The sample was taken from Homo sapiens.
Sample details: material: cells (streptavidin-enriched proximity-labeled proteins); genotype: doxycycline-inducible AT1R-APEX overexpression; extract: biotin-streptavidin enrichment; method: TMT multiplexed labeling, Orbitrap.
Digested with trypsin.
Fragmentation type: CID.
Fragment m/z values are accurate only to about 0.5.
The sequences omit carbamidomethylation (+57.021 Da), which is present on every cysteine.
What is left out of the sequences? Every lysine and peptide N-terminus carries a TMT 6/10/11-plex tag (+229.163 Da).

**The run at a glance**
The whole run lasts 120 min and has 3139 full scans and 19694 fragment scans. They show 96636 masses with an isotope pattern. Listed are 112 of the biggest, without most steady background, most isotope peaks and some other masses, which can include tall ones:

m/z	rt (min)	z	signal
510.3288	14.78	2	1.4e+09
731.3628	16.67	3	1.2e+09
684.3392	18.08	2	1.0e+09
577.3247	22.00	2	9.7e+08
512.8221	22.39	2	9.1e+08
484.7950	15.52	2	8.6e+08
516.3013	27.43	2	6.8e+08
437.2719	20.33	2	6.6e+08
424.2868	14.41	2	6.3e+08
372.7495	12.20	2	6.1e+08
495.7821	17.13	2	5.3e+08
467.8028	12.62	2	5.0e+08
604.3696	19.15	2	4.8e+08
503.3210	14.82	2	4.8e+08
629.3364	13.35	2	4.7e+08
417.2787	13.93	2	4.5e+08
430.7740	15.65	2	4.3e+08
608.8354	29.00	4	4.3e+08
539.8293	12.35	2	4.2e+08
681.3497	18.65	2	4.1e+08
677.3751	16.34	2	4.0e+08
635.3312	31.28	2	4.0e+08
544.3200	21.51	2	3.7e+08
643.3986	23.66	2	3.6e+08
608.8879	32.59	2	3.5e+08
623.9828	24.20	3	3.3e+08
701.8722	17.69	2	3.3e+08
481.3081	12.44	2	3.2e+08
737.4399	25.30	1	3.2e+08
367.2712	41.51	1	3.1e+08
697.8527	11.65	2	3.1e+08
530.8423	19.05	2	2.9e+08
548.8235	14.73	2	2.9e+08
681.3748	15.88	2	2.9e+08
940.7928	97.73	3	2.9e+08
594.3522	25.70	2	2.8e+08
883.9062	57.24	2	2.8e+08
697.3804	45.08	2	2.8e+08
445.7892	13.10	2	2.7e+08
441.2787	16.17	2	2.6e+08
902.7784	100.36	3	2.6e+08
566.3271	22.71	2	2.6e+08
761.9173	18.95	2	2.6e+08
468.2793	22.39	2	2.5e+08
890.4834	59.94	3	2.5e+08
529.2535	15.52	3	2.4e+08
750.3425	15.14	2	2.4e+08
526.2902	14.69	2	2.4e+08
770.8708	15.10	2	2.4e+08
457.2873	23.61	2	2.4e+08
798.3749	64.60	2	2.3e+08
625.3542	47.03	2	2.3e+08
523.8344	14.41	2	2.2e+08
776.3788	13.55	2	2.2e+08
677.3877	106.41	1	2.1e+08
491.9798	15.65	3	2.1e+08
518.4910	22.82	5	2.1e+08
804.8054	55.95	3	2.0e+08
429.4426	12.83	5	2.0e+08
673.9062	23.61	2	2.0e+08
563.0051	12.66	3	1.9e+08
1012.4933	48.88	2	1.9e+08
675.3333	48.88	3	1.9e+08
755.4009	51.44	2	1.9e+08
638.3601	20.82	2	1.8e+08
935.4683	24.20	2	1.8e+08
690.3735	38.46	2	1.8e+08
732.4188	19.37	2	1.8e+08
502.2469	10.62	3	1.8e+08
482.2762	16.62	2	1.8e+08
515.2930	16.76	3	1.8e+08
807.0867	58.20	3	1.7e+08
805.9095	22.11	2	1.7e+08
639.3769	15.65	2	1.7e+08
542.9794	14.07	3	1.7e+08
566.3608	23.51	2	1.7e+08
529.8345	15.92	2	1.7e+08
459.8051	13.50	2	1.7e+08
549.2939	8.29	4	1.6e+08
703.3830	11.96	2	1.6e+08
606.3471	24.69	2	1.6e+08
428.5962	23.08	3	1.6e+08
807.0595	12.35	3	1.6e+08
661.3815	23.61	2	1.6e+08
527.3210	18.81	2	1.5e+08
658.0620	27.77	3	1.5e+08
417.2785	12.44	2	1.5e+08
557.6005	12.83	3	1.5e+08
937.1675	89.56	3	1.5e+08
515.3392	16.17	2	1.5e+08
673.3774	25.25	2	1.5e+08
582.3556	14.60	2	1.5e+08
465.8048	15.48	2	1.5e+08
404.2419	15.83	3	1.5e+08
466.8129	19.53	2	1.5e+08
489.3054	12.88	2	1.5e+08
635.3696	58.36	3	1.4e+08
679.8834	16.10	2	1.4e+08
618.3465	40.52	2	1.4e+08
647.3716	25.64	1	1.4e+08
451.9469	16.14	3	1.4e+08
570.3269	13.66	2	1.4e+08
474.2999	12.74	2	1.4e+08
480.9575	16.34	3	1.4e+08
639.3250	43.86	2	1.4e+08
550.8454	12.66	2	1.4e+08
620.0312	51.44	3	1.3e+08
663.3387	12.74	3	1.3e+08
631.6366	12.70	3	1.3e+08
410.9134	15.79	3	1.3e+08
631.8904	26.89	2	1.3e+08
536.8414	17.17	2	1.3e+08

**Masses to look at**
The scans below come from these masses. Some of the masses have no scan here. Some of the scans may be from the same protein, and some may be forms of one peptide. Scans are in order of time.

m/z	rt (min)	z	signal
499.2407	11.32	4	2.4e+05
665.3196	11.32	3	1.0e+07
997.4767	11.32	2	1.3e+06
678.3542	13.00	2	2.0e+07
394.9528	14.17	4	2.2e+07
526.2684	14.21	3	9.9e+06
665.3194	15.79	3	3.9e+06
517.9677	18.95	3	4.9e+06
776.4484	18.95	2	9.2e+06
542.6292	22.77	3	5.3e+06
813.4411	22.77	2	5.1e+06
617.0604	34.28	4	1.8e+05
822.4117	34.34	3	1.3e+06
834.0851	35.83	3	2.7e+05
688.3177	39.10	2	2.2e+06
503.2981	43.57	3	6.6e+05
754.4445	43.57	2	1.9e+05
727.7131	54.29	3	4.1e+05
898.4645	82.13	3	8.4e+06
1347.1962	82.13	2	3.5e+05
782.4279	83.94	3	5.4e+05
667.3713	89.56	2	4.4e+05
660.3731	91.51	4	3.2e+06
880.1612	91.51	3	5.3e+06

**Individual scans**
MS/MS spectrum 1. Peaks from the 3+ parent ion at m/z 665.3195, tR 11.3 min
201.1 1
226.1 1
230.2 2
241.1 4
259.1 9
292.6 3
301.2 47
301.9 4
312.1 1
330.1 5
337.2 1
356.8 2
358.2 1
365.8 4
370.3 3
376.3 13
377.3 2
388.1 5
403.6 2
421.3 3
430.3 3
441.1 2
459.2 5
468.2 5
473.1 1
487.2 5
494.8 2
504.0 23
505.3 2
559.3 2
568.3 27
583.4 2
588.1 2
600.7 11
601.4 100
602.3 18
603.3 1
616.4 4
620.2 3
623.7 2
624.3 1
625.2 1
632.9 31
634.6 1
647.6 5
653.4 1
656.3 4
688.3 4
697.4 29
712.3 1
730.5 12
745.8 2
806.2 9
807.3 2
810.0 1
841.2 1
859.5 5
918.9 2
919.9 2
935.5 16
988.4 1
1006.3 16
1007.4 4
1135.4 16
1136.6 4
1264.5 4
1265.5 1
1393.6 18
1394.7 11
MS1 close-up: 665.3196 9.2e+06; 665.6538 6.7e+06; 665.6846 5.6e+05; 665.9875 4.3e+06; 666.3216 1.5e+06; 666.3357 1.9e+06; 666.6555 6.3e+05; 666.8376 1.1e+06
Annotation: 376.3 is y1 +K | 601.4 is y3 +PQ | 301.2 is y3^2+ | 730.5 is y4 +E | 365.8 is y4^2+ | 859.5 is y5 +E | 430.3 is y5^2+ | 620.2 is b3 +QDM[+15.9949] | 806.2 is b5 +GE | 935.5 is b6 +E | 468.2 is b6^2+ | 1006.3 is b7 +A | 504.0 is b7^2+ | 1135.4 is b8 +E | 568.3 is b8^2+ | 1264.5 is b9 +E | 632.9 is b9^2+ | 1393.6 is b10 +E | 697.4 is b10^2+ | 487.2 is y2-NH3 | 583.4 is y3-H2O | 459.2 is b6-H2O^2+ | 559.3 is b8-H2O^2+ | 623.7 is b9-H2O^2+ | 330.1 is a1 | 377.3 is y1 isotope | 807.3 is b5 isotope | 1007.4 is b7 isotope | 1265.5 is b9 isotope | 1394.7 is b10 isotope
Putative peptide: QDM[+15.9949]GEEAEEEPQK
Conf.: 99%

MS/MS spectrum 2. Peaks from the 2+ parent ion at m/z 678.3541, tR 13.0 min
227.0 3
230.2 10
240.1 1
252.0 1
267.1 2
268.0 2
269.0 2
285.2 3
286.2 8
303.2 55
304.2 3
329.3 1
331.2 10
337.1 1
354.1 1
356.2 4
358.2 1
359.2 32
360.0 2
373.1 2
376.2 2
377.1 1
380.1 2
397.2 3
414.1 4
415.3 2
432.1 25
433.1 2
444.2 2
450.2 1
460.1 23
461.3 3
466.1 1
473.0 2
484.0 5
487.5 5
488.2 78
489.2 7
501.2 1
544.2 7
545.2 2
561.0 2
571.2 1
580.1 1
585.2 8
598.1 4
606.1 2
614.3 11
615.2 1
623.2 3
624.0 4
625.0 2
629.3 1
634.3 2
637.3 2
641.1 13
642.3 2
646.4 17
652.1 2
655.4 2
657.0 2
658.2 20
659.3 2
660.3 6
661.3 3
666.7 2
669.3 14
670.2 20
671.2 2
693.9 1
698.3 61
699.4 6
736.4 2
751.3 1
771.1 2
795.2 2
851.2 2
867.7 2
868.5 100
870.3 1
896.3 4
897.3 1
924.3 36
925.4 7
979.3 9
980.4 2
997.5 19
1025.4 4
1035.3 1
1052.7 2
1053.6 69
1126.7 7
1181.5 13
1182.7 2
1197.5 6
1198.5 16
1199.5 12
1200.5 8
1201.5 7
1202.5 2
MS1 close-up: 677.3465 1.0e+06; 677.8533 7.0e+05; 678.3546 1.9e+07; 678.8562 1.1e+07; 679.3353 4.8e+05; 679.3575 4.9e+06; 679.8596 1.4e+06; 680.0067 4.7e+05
Annotation: 303.2 is y2 +QR | 432.1 is y3 +E | 658.2 is y5 +PE | 868.5 is y7 +PL | 997.5 is y8 +E | 359.2 is b1 +E | 488.2 is b2 +E | 585.2 is b3 +P | 698.3 is b4 +L | 924.3 is b6 +PE | 1053.6 is b7 +E | 1181.5 is b8 +Q | 285.2 is y2-H2O | 286.2 is y2-NH3 | 414.1 is y3-H2O | 544.2 is y4-NH3 | 641.1 is y5-NH3 | 979.3 is y8-H2O | 331.2 is a1 | 460.1 is a2 | 669.3 is prec-H2O^2+ | 433.1 is y3 isotope | 489.2 is b2 isotope | 545.2 is y4-NH3 isotope | 659.3 is y5 isotope | 699.4 is b4 isotope | 925.4 is b6 isotope | 1182.7 is b8 isotope
Putative peptide: EEPLPEEQR
Conf.: 99%

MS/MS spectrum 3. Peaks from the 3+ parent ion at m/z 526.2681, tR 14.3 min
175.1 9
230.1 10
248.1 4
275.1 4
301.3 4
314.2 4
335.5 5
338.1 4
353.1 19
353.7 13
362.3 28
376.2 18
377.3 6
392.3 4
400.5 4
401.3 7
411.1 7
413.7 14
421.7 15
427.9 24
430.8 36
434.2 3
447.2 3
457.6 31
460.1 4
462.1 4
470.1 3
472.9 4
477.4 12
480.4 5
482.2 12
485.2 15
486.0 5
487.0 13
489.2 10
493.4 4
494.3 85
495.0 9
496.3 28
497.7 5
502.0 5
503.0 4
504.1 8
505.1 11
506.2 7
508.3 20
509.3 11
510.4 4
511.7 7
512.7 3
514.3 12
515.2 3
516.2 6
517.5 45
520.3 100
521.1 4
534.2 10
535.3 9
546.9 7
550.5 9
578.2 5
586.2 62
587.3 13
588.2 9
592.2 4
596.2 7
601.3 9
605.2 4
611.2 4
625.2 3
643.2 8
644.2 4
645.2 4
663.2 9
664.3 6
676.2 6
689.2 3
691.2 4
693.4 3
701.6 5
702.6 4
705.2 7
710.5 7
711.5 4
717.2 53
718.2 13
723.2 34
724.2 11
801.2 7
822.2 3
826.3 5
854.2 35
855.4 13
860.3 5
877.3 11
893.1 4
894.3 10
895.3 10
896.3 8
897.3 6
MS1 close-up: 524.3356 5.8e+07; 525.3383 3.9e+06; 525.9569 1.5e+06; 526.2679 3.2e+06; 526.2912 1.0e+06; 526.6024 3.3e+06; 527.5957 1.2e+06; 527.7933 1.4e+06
Annotation: 175.1 is y1 +R | 338.1 is y2 +Y | 485.2 is y3 +F | 586.2 is y4 +T | 723.2 is y5 +H | 362.3 is y5^2+ | 860.3 is y6 +H | 430.8 is y6^2+ | 495.0 is y7^2+ +E | 489.2 is b2 +VC | 717.2 is b4 +VE | 854.2 is b5 +H | 427.9 is b5^2+ | 496.3 is b6^2+ +H | 421.7 is y6-H2O^2+ | 520.3 is prec-H2O^3+ | 486.0 is y3 isotope | 587.3 is y4 isotope | 718.2 is b4 isotope | 724.2 is y5 isotope | 855.4 is b5 isotope
Putative peptide: VCVEHHTFYR
Conf.: 99%

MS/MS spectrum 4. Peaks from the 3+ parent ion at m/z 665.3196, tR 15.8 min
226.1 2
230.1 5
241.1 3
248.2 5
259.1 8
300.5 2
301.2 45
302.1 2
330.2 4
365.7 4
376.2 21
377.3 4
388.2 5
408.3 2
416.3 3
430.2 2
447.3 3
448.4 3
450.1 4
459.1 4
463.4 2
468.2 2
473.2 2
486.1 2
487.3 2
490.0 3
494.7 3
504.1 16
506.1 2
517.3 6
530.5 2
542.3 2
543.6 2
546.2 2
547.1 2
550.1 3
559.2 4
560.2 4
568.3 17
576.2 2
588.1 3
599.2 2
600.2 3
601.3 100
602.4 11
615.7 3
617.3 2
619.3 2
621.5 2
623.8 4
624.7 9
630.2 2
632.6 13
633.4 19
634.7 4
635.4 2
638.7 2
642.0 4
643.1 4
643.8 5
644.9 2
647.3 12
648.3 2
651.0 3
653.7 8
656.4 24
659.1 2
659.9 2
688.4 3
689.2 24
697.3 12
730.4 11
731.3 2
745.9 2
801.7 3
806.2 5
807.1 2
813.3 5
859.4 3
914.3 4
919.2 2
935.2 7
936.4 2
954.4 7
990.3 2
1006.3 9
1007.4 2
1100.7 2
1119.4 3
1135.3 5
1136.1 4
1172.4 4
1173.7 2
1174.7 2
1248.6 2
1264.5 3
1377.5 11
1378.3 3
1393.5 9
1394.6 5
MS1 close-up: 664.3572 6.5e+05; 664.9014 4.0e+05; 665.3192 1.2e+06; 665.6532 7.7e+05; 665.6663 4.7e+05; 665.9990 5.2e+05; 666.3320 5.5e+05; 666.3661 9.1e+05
Same precursor as scan 1, but 5 min later. Recurring here: scan 1's b9^2+, b10, b10^2+, y1, y3, y3^2+, y4 and y5.
Annotation: 376.2 is y1 +K | 601.3 is y3 +PQ | 301.2 is y3^2+ | 730.4 is y4 +E | 859.4 is y5 +E | 473.2 is b2 +QD | 806.2 is b5 +M[+15.9949]GE | 935.2 is b6 +E | 1006.3 is b7 +A | 1135.3 is b8 +E | 568.3 is b8^2+ | 1264.5 is b9 +E | 632.6 is b9^2+ | 1393.5 is b10 +E | 697.3 is b10^2+ | 330.2 is a1 | 504.1 is y2 or b7^2+ | 377.3 is y1 isotope | 602.4 is y3 isotope | 731.3 is y4 isotope | 807.1 is b5 isotope | 1007.4 is b7 isotope | 1136.1 is b8 isotope | 1394.6 is b10 isotope
Putative peptide: QDM[+15.9949]GEEAEEEPQK
Conf.: 99%

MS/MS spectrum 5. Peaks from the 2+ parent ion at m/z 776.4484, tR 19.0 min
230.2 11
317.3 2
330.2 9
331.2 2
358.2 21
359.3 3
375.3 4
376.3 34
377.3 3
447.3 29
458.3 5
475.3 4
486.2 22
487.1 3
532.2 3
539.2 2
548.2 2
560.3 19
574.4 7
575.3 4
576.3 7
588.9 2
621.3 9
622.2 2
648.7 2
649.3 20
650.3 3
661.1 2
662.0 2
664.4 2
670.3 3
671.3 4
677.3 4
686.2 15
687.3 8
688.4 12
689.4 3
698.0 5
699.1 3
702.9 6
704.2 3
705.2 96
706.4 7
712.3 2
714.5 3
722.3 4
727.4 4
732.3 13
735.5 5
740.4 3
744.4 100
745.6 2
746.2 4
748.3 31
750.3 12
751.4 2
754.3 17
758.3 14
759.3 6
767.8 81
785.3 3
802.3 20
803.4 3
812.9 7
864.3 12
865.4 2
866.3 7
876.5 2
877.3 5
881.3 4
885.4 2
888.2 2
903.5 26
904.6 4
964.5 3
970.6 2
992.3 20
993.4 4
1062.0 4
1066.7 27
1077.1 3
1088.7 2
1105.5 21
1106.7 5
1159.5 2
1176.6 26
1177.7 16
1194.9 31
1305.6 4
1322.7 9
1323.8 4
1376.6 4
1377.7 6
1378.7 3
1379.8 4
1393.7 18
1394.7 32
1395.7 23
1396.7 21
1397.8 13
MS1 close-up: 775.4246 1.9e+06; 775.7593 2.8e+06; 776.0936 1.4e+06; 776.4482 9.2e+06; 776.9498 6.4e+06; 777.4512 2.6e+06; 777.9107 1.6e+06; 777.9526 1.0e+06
Annotation: 376.3 is y1 +K | 447.3 is y2 +A | 560.3 is y3 +L | 688.4 is y4 +Q | 802.3 is y5 +N | 903.5 is y6 +T | 1066.7 is y7 +Y | 1194.9 is y8 +Q | 358.2 is b1 +Q | 486.2 is b2 +Q | 649.3 is b3 +Y | 750.3 is b4 +T | 864.3 is b5 +N | 992.3 is b6 +Q | 1105.5 is b7 +L | 1176.6 is b8 +A | 732.3 is b4-H2O | 1159.5 is b8-NH3 | 330.2 is a1 | 458.3 is a2 | 621.3 is a3 | 722.3 is a4 | 964.5 is a6 | 767.8 is prec-H2O^2+ | 377.3 is y1 isotope | 487.1 is b2 isotope | 650.3 is b3 isotope | 689.4 is y4 isotope | 751.4 is b4 isotope | 803.4 is y5 isotope | 865.4 is b5 isotope | 904.6 is y6 isotope | 993.4 is b6 isotope | 1177.7 is b8 isotope
Putative peptide: QQYTNQLAK
Conf.: 99%

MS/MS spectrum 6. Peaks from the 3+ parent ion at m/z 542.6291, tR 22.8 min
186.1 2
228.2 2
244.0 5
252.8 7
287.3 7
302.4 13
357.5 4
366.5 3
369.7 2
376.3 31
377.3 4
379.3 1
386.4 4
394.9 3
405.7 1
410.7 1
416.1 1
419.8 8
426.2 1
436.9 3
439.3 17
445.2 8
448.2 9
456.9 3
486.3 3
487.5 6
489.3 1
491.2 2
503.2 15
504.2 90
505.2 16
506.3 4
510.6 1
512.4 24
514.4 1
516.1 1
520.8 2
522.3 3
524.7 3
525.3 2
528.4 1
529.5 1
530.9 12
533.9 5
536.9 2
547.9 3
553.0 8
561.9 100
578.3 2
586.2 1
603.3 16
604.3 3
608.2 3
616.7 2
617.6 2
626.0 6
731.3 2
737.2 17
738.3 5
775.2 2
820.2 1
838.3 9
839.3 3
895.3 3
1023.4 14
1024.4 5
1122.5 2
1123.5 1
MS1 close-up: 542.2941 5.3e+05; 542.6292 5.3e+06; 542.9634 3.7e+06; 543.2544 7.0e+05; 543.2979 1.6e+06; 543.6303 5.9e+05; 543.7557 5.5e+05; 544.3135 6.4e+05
Annotation: 376.3 is y1 +K | 504.2 is y2 +Q | 603.3 is y3 +V | 302.4 is y3^2+ | 394.9 is y5^2+ +GQ | 445.2 is y6^2+ +T | 608.2 is b3 +CFA | 737.2 is b4 +E | 838.3 is b5 +T | 419.8 is b5^2+ | 895.3 is b6 +G | 448.2 is b6^2+ | 1023.4 is b7 +Q | 512.4 is b7^2+ | 1122.5 is b8 +V | 561.9 is b8^2+ | 439.3 is b6-H2O^2+ | 503.2 is b7-H2O^2+ | 377.3 is y1 isotope | 505.2 is y2 isotope | 604.3 is y3 isotope | 738.3 is b4 isotope | 839.3 is b5 isotope | 1024.4 is b7 isotope | 1123.5 is b8 isotope
Putative peptide: CFAETGQVQK
Conf.: 99%

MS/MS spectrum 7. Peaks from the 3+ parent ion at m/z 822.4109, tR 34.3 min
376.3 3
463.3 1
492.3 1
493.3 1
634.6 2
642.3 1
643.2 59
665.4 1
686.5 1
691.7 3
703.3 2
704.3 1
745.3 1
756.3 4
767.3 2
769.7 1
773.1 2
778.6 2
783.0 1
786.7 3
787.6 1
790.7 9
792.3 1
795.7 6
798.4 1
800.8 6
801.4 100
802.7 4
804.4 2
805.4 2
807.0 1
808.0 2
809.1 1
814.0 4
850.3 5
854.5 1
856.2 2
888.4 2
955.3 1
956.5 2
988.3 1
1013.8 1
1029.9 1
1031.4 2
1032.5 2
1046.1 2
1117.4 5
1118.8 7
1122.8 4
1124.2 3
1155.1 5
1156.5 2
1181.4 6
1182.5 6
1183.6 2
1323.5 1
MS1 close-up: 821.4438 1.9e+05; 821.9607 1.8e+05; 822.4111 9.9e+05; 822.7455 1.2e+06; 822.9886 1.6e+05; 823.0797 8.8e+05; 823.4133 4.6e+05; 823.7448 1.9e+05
Annotation: 376.3 is y1 +K | 1031.4 is y6 | 643.2 is y8^2+ +PR | 850.3 is y12^2+ | 1181.4 is b8
Putative peptide: NFM[+15.9949]ESTPEPRPNEWEK
Conf.: 95%

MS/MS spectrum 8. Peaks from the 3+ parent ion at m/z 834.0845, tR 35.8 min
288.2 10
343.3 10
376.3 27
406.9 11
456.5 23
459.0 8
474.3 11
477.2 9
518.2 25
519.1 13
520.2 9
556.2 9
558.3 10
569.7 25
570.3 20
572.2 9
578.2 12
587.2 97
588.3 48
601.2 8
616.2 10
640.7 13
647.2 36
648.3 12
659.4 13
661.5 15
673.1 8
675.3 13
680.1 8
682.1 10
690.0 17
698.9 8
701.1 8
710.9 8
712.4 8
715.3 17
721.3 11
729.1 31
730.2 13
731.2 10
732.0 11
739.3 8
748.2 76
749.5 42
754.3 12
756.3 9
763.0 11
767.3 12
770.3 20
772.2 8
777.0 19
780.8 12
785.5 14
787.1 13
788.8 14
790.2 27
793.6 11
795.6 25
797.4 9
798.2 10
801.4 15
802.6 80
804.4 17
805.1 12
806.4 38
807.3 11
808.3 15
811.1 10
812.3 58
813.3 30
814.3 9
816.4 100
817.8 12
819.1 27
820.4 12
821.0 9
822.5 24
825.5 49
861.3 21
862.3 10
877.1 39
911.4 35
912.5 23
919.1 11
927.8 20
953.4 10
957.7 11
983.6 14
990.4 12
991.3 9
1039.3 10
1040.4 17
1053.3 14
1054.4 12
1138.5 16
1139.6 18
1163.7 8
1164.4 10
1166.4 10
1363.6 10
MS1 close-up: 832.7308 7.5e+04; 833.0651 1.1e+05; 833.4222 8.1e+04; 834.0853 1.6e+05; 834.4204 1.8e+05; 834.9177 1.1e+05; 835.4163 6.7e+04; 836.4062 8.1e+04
Annotation: 288.2 is y2 +LR | 518.2 is y4 +DD | 647.2 is y5 +E | 748.2 is y6 +T | 861.3 is y7 +I | 990.4 is y8 +E | 459.0 is b2 +QT | 587.2 is b3 +Q | 812.3 is b5 +PQ | 911.4 is b6 +V | 1138.5 is b8 +QV | 820.4 is b12^2+ | 877.1 is b13^2+ +I | 1163.7 is b18^2+ | 1363.6 is b10-H2O | 588.3 is b3 isotope | 648.3 is y5 isotope | 813.3 is b5 isotope | 862.3 is y7 isotope | 912.5 is b6 isotope | 991.3 is y8 isotope
Putative peptide: QTQPQVQVQDEEITEDDLR
Conf.: 99%

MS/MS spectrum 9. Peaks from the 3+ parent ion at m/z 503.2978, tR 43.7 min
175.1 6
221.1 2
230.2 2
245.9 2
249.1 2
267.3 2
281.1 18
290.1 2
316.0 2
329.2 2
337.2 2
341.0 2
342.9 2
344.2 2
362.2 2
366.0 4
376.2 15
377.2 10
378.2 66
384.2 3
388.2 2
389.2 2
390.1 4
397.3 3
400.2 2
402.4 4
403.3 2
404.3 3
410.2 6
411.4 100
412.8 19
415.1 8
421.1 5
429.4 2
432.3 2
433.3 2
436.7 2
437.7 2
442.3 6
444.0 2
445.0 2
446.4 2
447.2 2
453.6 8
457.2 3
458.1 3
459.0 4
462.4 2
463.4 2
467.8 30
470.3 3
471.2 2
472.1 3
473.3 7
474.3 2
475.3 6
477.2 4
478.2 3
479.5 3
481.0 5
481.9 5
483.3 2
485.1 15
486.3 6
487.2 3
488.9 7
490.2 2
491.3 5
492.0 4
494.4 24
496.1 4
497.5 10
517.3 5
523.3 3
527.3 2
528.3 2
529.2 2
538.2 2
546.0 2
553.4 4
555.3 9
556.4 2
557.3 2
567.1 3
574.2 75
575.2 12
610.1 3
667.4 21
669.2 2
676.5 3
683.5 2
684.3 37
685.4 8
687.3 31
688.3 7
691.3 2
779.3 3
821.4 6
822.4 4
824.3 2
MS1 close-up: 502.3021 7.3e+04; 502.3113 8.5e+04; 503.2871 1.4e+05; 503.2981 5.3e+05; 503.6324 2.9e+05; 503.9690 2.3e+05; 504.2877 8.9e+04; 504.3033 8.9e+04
Annotation: 175.1 is y1 +R | 517.3 is y4 +NLD | 574.2 is y5 +G | 687.3 is y6 +I | 824.3 is y7 +H | 412.8 is y7^2+ | 477.2 is y8^2+ +E | 442.3 is b2 +VL | 555.3 is b3 +I | 684.3 is b4 +E | 821.4 is b5 +H | 411.4 is b5^2+ | 467.8 is b6^2+ +I | 667.4 is b10^2+ | 527.3 is a3 | 497.5 is prec-H2O^3+ | 556.4 is b3 isotope | 575.2 is y5 isotope | 685.4 is b4 isotope | 688.3 is y6 isotope | 822.4 is b5 isotope
Putative peptide: VLIEHIGNLDR
Conf.: 99%

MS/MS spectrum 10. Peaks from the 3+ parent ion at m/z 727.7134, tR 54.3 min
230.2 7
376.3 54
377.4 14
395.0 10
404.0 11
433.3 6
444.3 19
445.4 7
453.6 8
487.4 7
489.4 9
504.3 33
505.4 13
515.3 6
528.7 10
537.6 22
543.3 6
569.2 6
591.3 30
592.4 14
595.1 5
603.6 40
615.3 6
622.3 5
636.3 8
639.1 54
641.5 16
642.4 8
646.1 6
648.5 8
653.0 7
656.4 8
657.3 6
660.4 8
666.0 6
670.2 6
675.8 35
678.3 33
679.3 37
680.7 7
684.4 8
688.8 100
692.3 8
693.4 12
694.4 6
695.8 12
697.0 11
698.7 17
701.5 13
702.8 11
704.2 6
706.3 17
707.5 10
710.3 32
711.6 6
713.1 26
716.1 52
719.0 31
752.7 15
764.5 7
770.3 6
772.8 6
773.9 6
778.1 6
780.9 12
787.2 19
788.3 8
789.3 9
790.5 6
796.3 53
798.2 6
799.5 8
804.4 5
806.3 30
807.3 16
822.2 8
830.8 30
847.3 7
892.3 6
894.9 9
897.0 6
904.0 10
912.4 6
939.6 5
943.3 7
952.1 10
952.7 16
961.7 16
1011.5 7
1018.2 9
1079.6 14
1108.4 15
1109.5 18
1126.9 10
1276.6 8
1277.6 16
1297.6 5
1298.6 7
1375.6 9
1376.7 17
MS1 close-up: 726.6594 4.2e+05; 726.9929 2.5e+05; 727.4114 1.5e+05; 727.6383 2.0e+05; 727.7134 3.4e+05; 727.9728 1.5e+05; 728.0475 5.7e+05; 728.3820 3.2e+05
Annotation: 376.3 is y1 +K | 504.3 is y2 +Q | 591.3 is y3 +S | 678.3 is y4 +S | 806.3 is y5 +Q | 404.0 is y5^2+ | 537.6 is y8^2+ +PAV | 710.3 is y11^2+ +DDD | 515.3 is b2 +WV | 1108.4 is b7 | 603.6 is b8^2+ +P | 1276.6 is b9 +A | 639.1 is b9^2+ | 1375.6 is b10 +V | 688.8 is b10^2+ | 752.7 is b11^2+ +Q | 796.3 is b12^2+ +S | 660.4 is y4-H2O | 789.3 is y5-NH3 | 679.3 is b10-H2O^2+ | 830.8 is b13-H2O^2+ | 377.4 is y1 isotope | 505.4 is y2 isotope | 592.4 is y3 isotope | 790.5 is y5-NH3 isotope | 807.3 is y5 isotope
Putative peptide: WVTFDDDPAVQSSQK
Conf.: 99%

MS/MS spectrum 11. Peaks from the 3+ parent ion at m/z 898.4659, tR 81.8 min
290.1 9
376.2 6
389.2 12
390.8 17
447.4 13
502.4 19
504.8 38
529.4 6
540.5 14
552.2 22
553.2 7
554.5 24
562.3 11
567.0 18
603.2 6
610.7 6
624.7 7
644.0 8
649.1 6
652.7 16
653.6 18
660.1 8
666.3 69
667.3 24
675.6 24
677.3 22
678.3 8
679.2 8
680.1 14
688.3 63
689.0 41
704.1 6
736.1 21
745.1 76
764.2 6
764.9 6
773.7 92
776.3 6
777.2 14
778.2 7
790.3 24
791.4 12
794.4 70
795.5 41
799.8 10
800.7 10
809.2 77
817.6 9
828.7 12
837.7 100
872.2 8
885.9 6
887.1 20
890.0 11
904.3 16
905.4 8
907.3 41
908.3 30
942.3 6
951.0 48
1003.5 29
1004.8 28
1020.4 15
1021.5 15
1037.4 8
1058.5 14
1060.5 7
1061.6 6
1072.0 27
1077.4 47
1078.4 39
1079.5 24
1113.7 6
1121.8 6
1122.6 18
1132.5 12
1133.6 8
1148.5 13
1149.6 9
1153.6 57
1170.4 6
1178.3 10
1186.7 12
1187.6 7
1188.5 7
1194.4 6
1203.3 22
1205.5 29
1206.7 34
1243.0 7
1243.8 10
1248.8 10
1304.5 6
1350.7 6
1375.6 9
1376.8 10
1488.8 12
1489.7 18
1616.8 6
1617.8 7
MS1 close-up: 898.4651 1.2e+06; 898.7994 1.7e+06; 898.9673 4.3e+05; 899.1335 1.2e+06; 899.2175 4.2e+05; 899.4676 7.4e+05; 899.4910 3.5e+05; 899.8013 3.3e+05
Annotation: 290.1 is y2 +DR | 389.2 is y3 +V | 552.2 is y4 +Y | 666.3 is y5 +N | 794.4 is y6 +Q | 907.3 is y7 +L | 1020.4 is y8 +L | 1077.4 is y9 +G | 1148.5 is y10 +A | 1205.5 is y11 +G | 603.2 is y11^2+ | 1058.5 is y20^2+ | 677.3 is b4 | 790.3 is b5 +L | 904.3 is b6 +N | 1003.5 is b7 +V | 1132.5 is b8 +E | 1304.5 is b10 +GD | 1375.6 is b11 +A | 688.3 is b11^2+ | 1488.8 is b12 +L | 745.1 is b12^2+ | 773.7 is b13^2+ +G | 1616.8 is b14 +A | 809.2 is b14^2+ | 837.7 is b15^2+ +G | 951.0 is b17^2+ +LL | 1072.0 is b19^2+ +QN | 776.3 is y6-H2O | 777.2 is y6-NH3 | 1060.5 is y9-NH3 | 1188.5 is y11-NH3 | 764.2 is b13-H2O^2+ | 799.8 is b14-H2O^2+ | 553.2 is y4 isotope | 667.3 is y5 isotope | 678.3 is b4 isotope | 778.2 is y6-NH3 isotope | 791.4 is b5 isotope | 795.5 is y6 isotope | 905.4 is b6 isotope | 908.3 is y7 isotope | 1078.4 is y9 isotope | 1133.6 is b8 isotope | 1149.6 is y10 isotope | 1617.8 is b14 isotope
Putative peptide: SCTVLNVEGDALGAGLLQNYVDR
Conf.: 99%

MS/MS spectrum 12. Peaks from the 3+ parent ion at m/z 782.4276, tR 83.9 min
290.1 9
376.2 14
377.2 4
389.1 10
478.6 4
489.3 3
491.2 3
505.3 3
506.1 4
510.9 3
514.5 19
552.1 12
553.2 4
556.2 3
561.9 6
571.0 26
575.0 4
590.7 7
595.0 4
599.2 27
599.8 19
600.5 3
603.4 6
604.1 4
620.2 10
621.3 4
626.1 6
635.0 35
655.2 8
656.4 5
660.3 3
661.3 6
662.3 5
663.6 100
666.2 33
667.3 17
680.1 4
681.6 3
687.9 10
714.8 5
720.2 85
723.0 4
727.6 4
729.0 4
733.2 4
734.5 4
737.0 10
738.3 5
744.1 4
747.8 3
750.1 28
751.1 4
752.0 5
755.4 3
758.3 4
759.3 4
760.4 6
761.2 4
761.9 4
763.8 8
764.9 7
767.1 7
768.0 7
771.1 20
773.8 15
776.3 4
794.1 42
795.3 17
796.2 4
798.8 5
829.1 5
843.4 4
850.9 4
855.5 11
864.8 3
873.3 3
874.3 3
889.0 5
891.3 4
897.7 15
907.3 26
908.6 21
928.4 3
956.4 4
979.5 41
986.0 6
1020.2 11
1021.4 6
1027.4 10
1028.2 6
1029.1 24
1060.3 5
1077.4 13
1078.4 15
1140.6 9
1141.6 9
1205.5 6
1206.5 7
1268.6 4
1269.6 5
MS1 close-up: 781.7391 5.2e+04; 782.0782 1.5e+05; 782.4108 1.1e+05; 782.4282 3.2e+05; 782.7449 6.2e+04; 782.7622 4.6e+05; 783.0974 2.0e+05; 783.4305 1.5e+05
Against scan 11, the neutral mass is about 348.11 Da lighter. Recurring here: that scan's y3, y4, y5, y6, y7, y9, y11 and y11^2+. Moved by the same mass: scan 11's b6 to 556.2 (b3 here), b7 to 655.2 (b4 here), b10 to 956.4 (b7 here), b11 to 1027.4 (b8 here), b12 to 1140.6 (b9 here).
Annotation: 290.1 is y2 +DR | 389.1 is y3 +V | 552.1 is y4 +Y | 666.2 is y5 +N | 794.1 is y6 +Q | 907.3 is y7 +L | 1077.4 is y9 +GL | 1205.5 is y11 +GA | 603.4 is y11^2+ | 556.2 is b3 +VLN | 655.2 is b4 +V | 956.4 is b7 +EGD | 1027.4 is b8 +A | 1140.6 is b9 +L | 599.2 is b10^2+ +G | 1268.6 is b11 +A | 635.0 is b11^2+ | 663.6 is b12^2+ +G | 720.2 is b13^2+ +L | 897.7 is b16^2+ +LQN | 979.5 is b17^2+ +Y | 553.2 is y4 isotope | 667.3 is y5 isotope | 795.3 is y6 isotope | 1028.2 is b8 isotope
Putative peptide: VLNVEGDALGAGLLQNYVDR
Conf.: 99%

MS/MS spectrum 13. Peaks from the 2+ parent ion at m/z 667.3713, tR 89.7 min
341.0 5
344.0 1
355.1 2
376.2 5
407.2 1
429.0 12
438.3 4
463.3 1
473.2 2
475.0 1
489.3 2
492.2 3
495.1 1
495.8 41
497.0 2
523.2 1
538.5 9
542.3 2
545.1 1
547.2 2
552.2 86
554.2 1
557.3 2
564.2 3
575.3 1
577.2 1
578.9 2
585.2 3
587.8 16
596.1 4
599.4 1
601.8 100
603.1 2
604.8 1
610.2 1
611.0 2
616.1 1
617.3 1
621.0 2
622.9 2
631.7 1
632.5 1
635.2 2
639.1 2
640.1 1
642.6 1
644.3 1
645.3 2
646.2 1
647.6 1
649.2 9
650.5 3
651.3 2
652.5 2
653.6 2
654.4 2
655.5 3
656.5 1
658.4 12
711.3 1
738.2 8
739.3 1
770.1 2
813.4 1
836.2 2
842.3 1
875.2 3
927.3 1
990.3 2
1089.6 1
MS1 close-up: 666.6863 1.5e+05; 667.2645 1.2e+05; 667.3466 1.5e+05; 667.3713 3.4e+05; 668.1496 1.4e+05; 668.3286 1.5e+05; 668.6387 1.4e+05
Annotation: 596.1 is y5 | 492.2 is b2 +FD | 639.1 is b3 +F | 738.2 is b4 +V | 875.2 is b5 +H | 990.3 is b6 +D | 495.8 is b6^2+ | 552.2 is b7^2+ +L | 601.8 is b8^2+ +V | 429.0 is b5-H2O^2+ | 658.4 is prec-H2O^2+ | 640.1 is b3 isotope | 739.3 is b4 isotope
Putative peptide: FDFVHDLVL
Conf.: 95%

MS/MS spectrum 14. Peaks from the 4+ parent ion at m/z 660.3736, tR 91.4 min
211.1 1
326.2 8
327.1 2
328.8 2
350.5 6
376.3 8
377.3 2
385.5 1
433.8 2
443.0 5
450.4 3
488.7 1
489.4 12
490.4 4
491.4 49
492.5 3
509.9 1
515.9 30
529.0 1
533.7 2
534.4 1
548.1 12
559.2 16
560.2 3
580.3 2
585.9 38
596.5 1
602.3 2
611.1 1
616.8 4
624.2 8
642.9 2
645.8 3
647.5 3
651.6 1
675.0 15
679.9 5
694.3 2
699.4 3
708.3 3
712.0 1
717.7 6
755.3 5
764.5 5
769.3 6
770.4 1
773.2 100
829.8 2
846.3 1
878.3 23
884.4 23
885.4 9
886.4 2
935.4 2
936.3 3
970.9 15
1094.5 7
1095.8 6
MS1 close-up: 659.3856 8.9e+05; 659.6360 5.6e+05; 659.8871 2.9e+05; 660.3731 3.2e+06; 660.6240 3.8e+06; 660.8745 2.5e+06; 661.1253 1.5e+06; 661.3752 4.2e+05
Annotation: 376.3 is y1 +K | 489.4 is y2 +L | 699.4 is y4 +PL | 675.0 is y10^2+ | 773.2 is y12^2+ +PV | 878.3 is y14^2+ +PL | 935.4 is y15^2+ +D | 559.2 is b3 +SEL | 769.3 is b5 +PL | 884.4 is b6 +D | 491.4 is b7^2+ +P | 1094.5 is b8 +L | 645.8 is b10^2+ +PV | 970.9 is b16^2+ | 377.3 is y1 isotope | 490.4 is y2 isotope | 560.2 is b3 isotope | 770.4 is b5 isotope | 885.4 is b6 isotope
Putative peptide: SELPLDPLPVPTEEGNPLLK and a sodium ion in place of a proton (+21.982 Da), position not fixed by the fragments
Conf.: 90%

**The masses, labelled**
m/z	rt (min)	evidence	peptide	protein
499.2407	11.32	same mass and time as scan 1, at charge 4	QDM[+15.9949]GEEAEEEPQK	EPB41L2
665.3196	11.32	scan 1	QDM[+15.9949]GEEAEEEPQK	EPB41L2
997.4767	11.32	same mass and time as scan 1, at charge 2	QDM[+15.9949]GEEAEEEPQK	EPB41L2
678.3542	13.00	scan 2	EEPLPEEQR	EPB41L2
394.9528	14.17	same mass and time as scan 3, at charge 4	VCVEHHTFYR	EPB41L2
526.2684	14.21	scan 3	VCVEHHTFYR	EPB41L2
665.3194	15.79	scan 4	QDM[+15.9949]GEEAEEEPQK	EPB41L2
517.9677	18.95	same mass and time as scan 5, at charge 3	QQYTNQLAK	STX7
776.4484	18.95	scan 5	QQYTNQLAK	STX7
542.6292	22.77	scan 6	CFAETGQVQK	CLTC
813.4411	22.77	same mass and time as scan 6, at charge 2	CFAETGQVQK	CLTC
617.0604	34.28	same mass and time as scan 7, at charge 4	NFM[+15.9949]ESTPEPRPNEWEK	EPB41L2
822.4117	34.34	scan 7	NFM[+15.9949]ESTPEPRPNEWEK	EPB41L2
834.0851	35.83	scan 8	QTQPQVQVQDEEITEDDLR	STX7
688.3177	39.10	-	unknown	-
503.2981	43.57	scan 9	VLIEHIGNLDR	CLTC (or a close relative)
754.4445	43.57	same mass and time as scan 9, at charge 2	VLIEHIGNLDR	CLTC (or a close relative)
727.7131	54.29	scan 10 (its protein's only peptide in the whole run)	WVTFDDDPAVQSSQK	STON1 (rests on one peptide)
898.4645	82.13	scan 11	SCTVLNVEGDALGAGLLQNYVDR	SLC1A5
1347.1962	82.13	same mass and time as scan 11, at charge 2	SCTVLNVEGDALGAGLLQNYVDR	SLC1A5
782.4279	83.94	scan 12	VLNVEGDALGAGLLQNYVDR	SLC1A5
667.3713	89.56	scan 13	FDFVHDLVL	CLTC
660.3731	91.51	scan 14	SELPLDPLPVPTEEGNPLLK, carrying a sodium ion in place of a proton (+21.982 Da) at an undetermined site	SLC1A5
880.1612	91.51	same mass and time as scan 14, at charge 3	SELPLDPLPVPTEEGNPLLK and a sodium ion in place of a proton (+21.982 Da), position not fixed by the fragments	SLC1A5

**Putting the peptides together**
- Scans 1, 2, 3, 4 and 7: 4 peptides of Band 4.1-like protein 2 (EPB41L2, O43491). These scans cover residues 115-123, 487-496, 654-669 and 836-848 of its 1005 residues.
- Scans 5 and 8: 2 peptides of Syntaxin-7 (STX7, O15400). These scans cover residues 56-64 and 148-166 of its 261 residues.
- Scans 6, 9 and 13: 3 peptides of Clathrin heavy chain 1 (CLTC, Q00610). These scans cover residues 491-500, 781-789 and 1084-1094 of its 1675 residues. 1 of the peptides could also come from a close relative.
- Scans 11, 12 and 14: 3 peptides of Neutral amino acid transporter B(0) (SLC1A5, Q15758). These scans cover residues 466-488 and 503-522 of its 541 residues.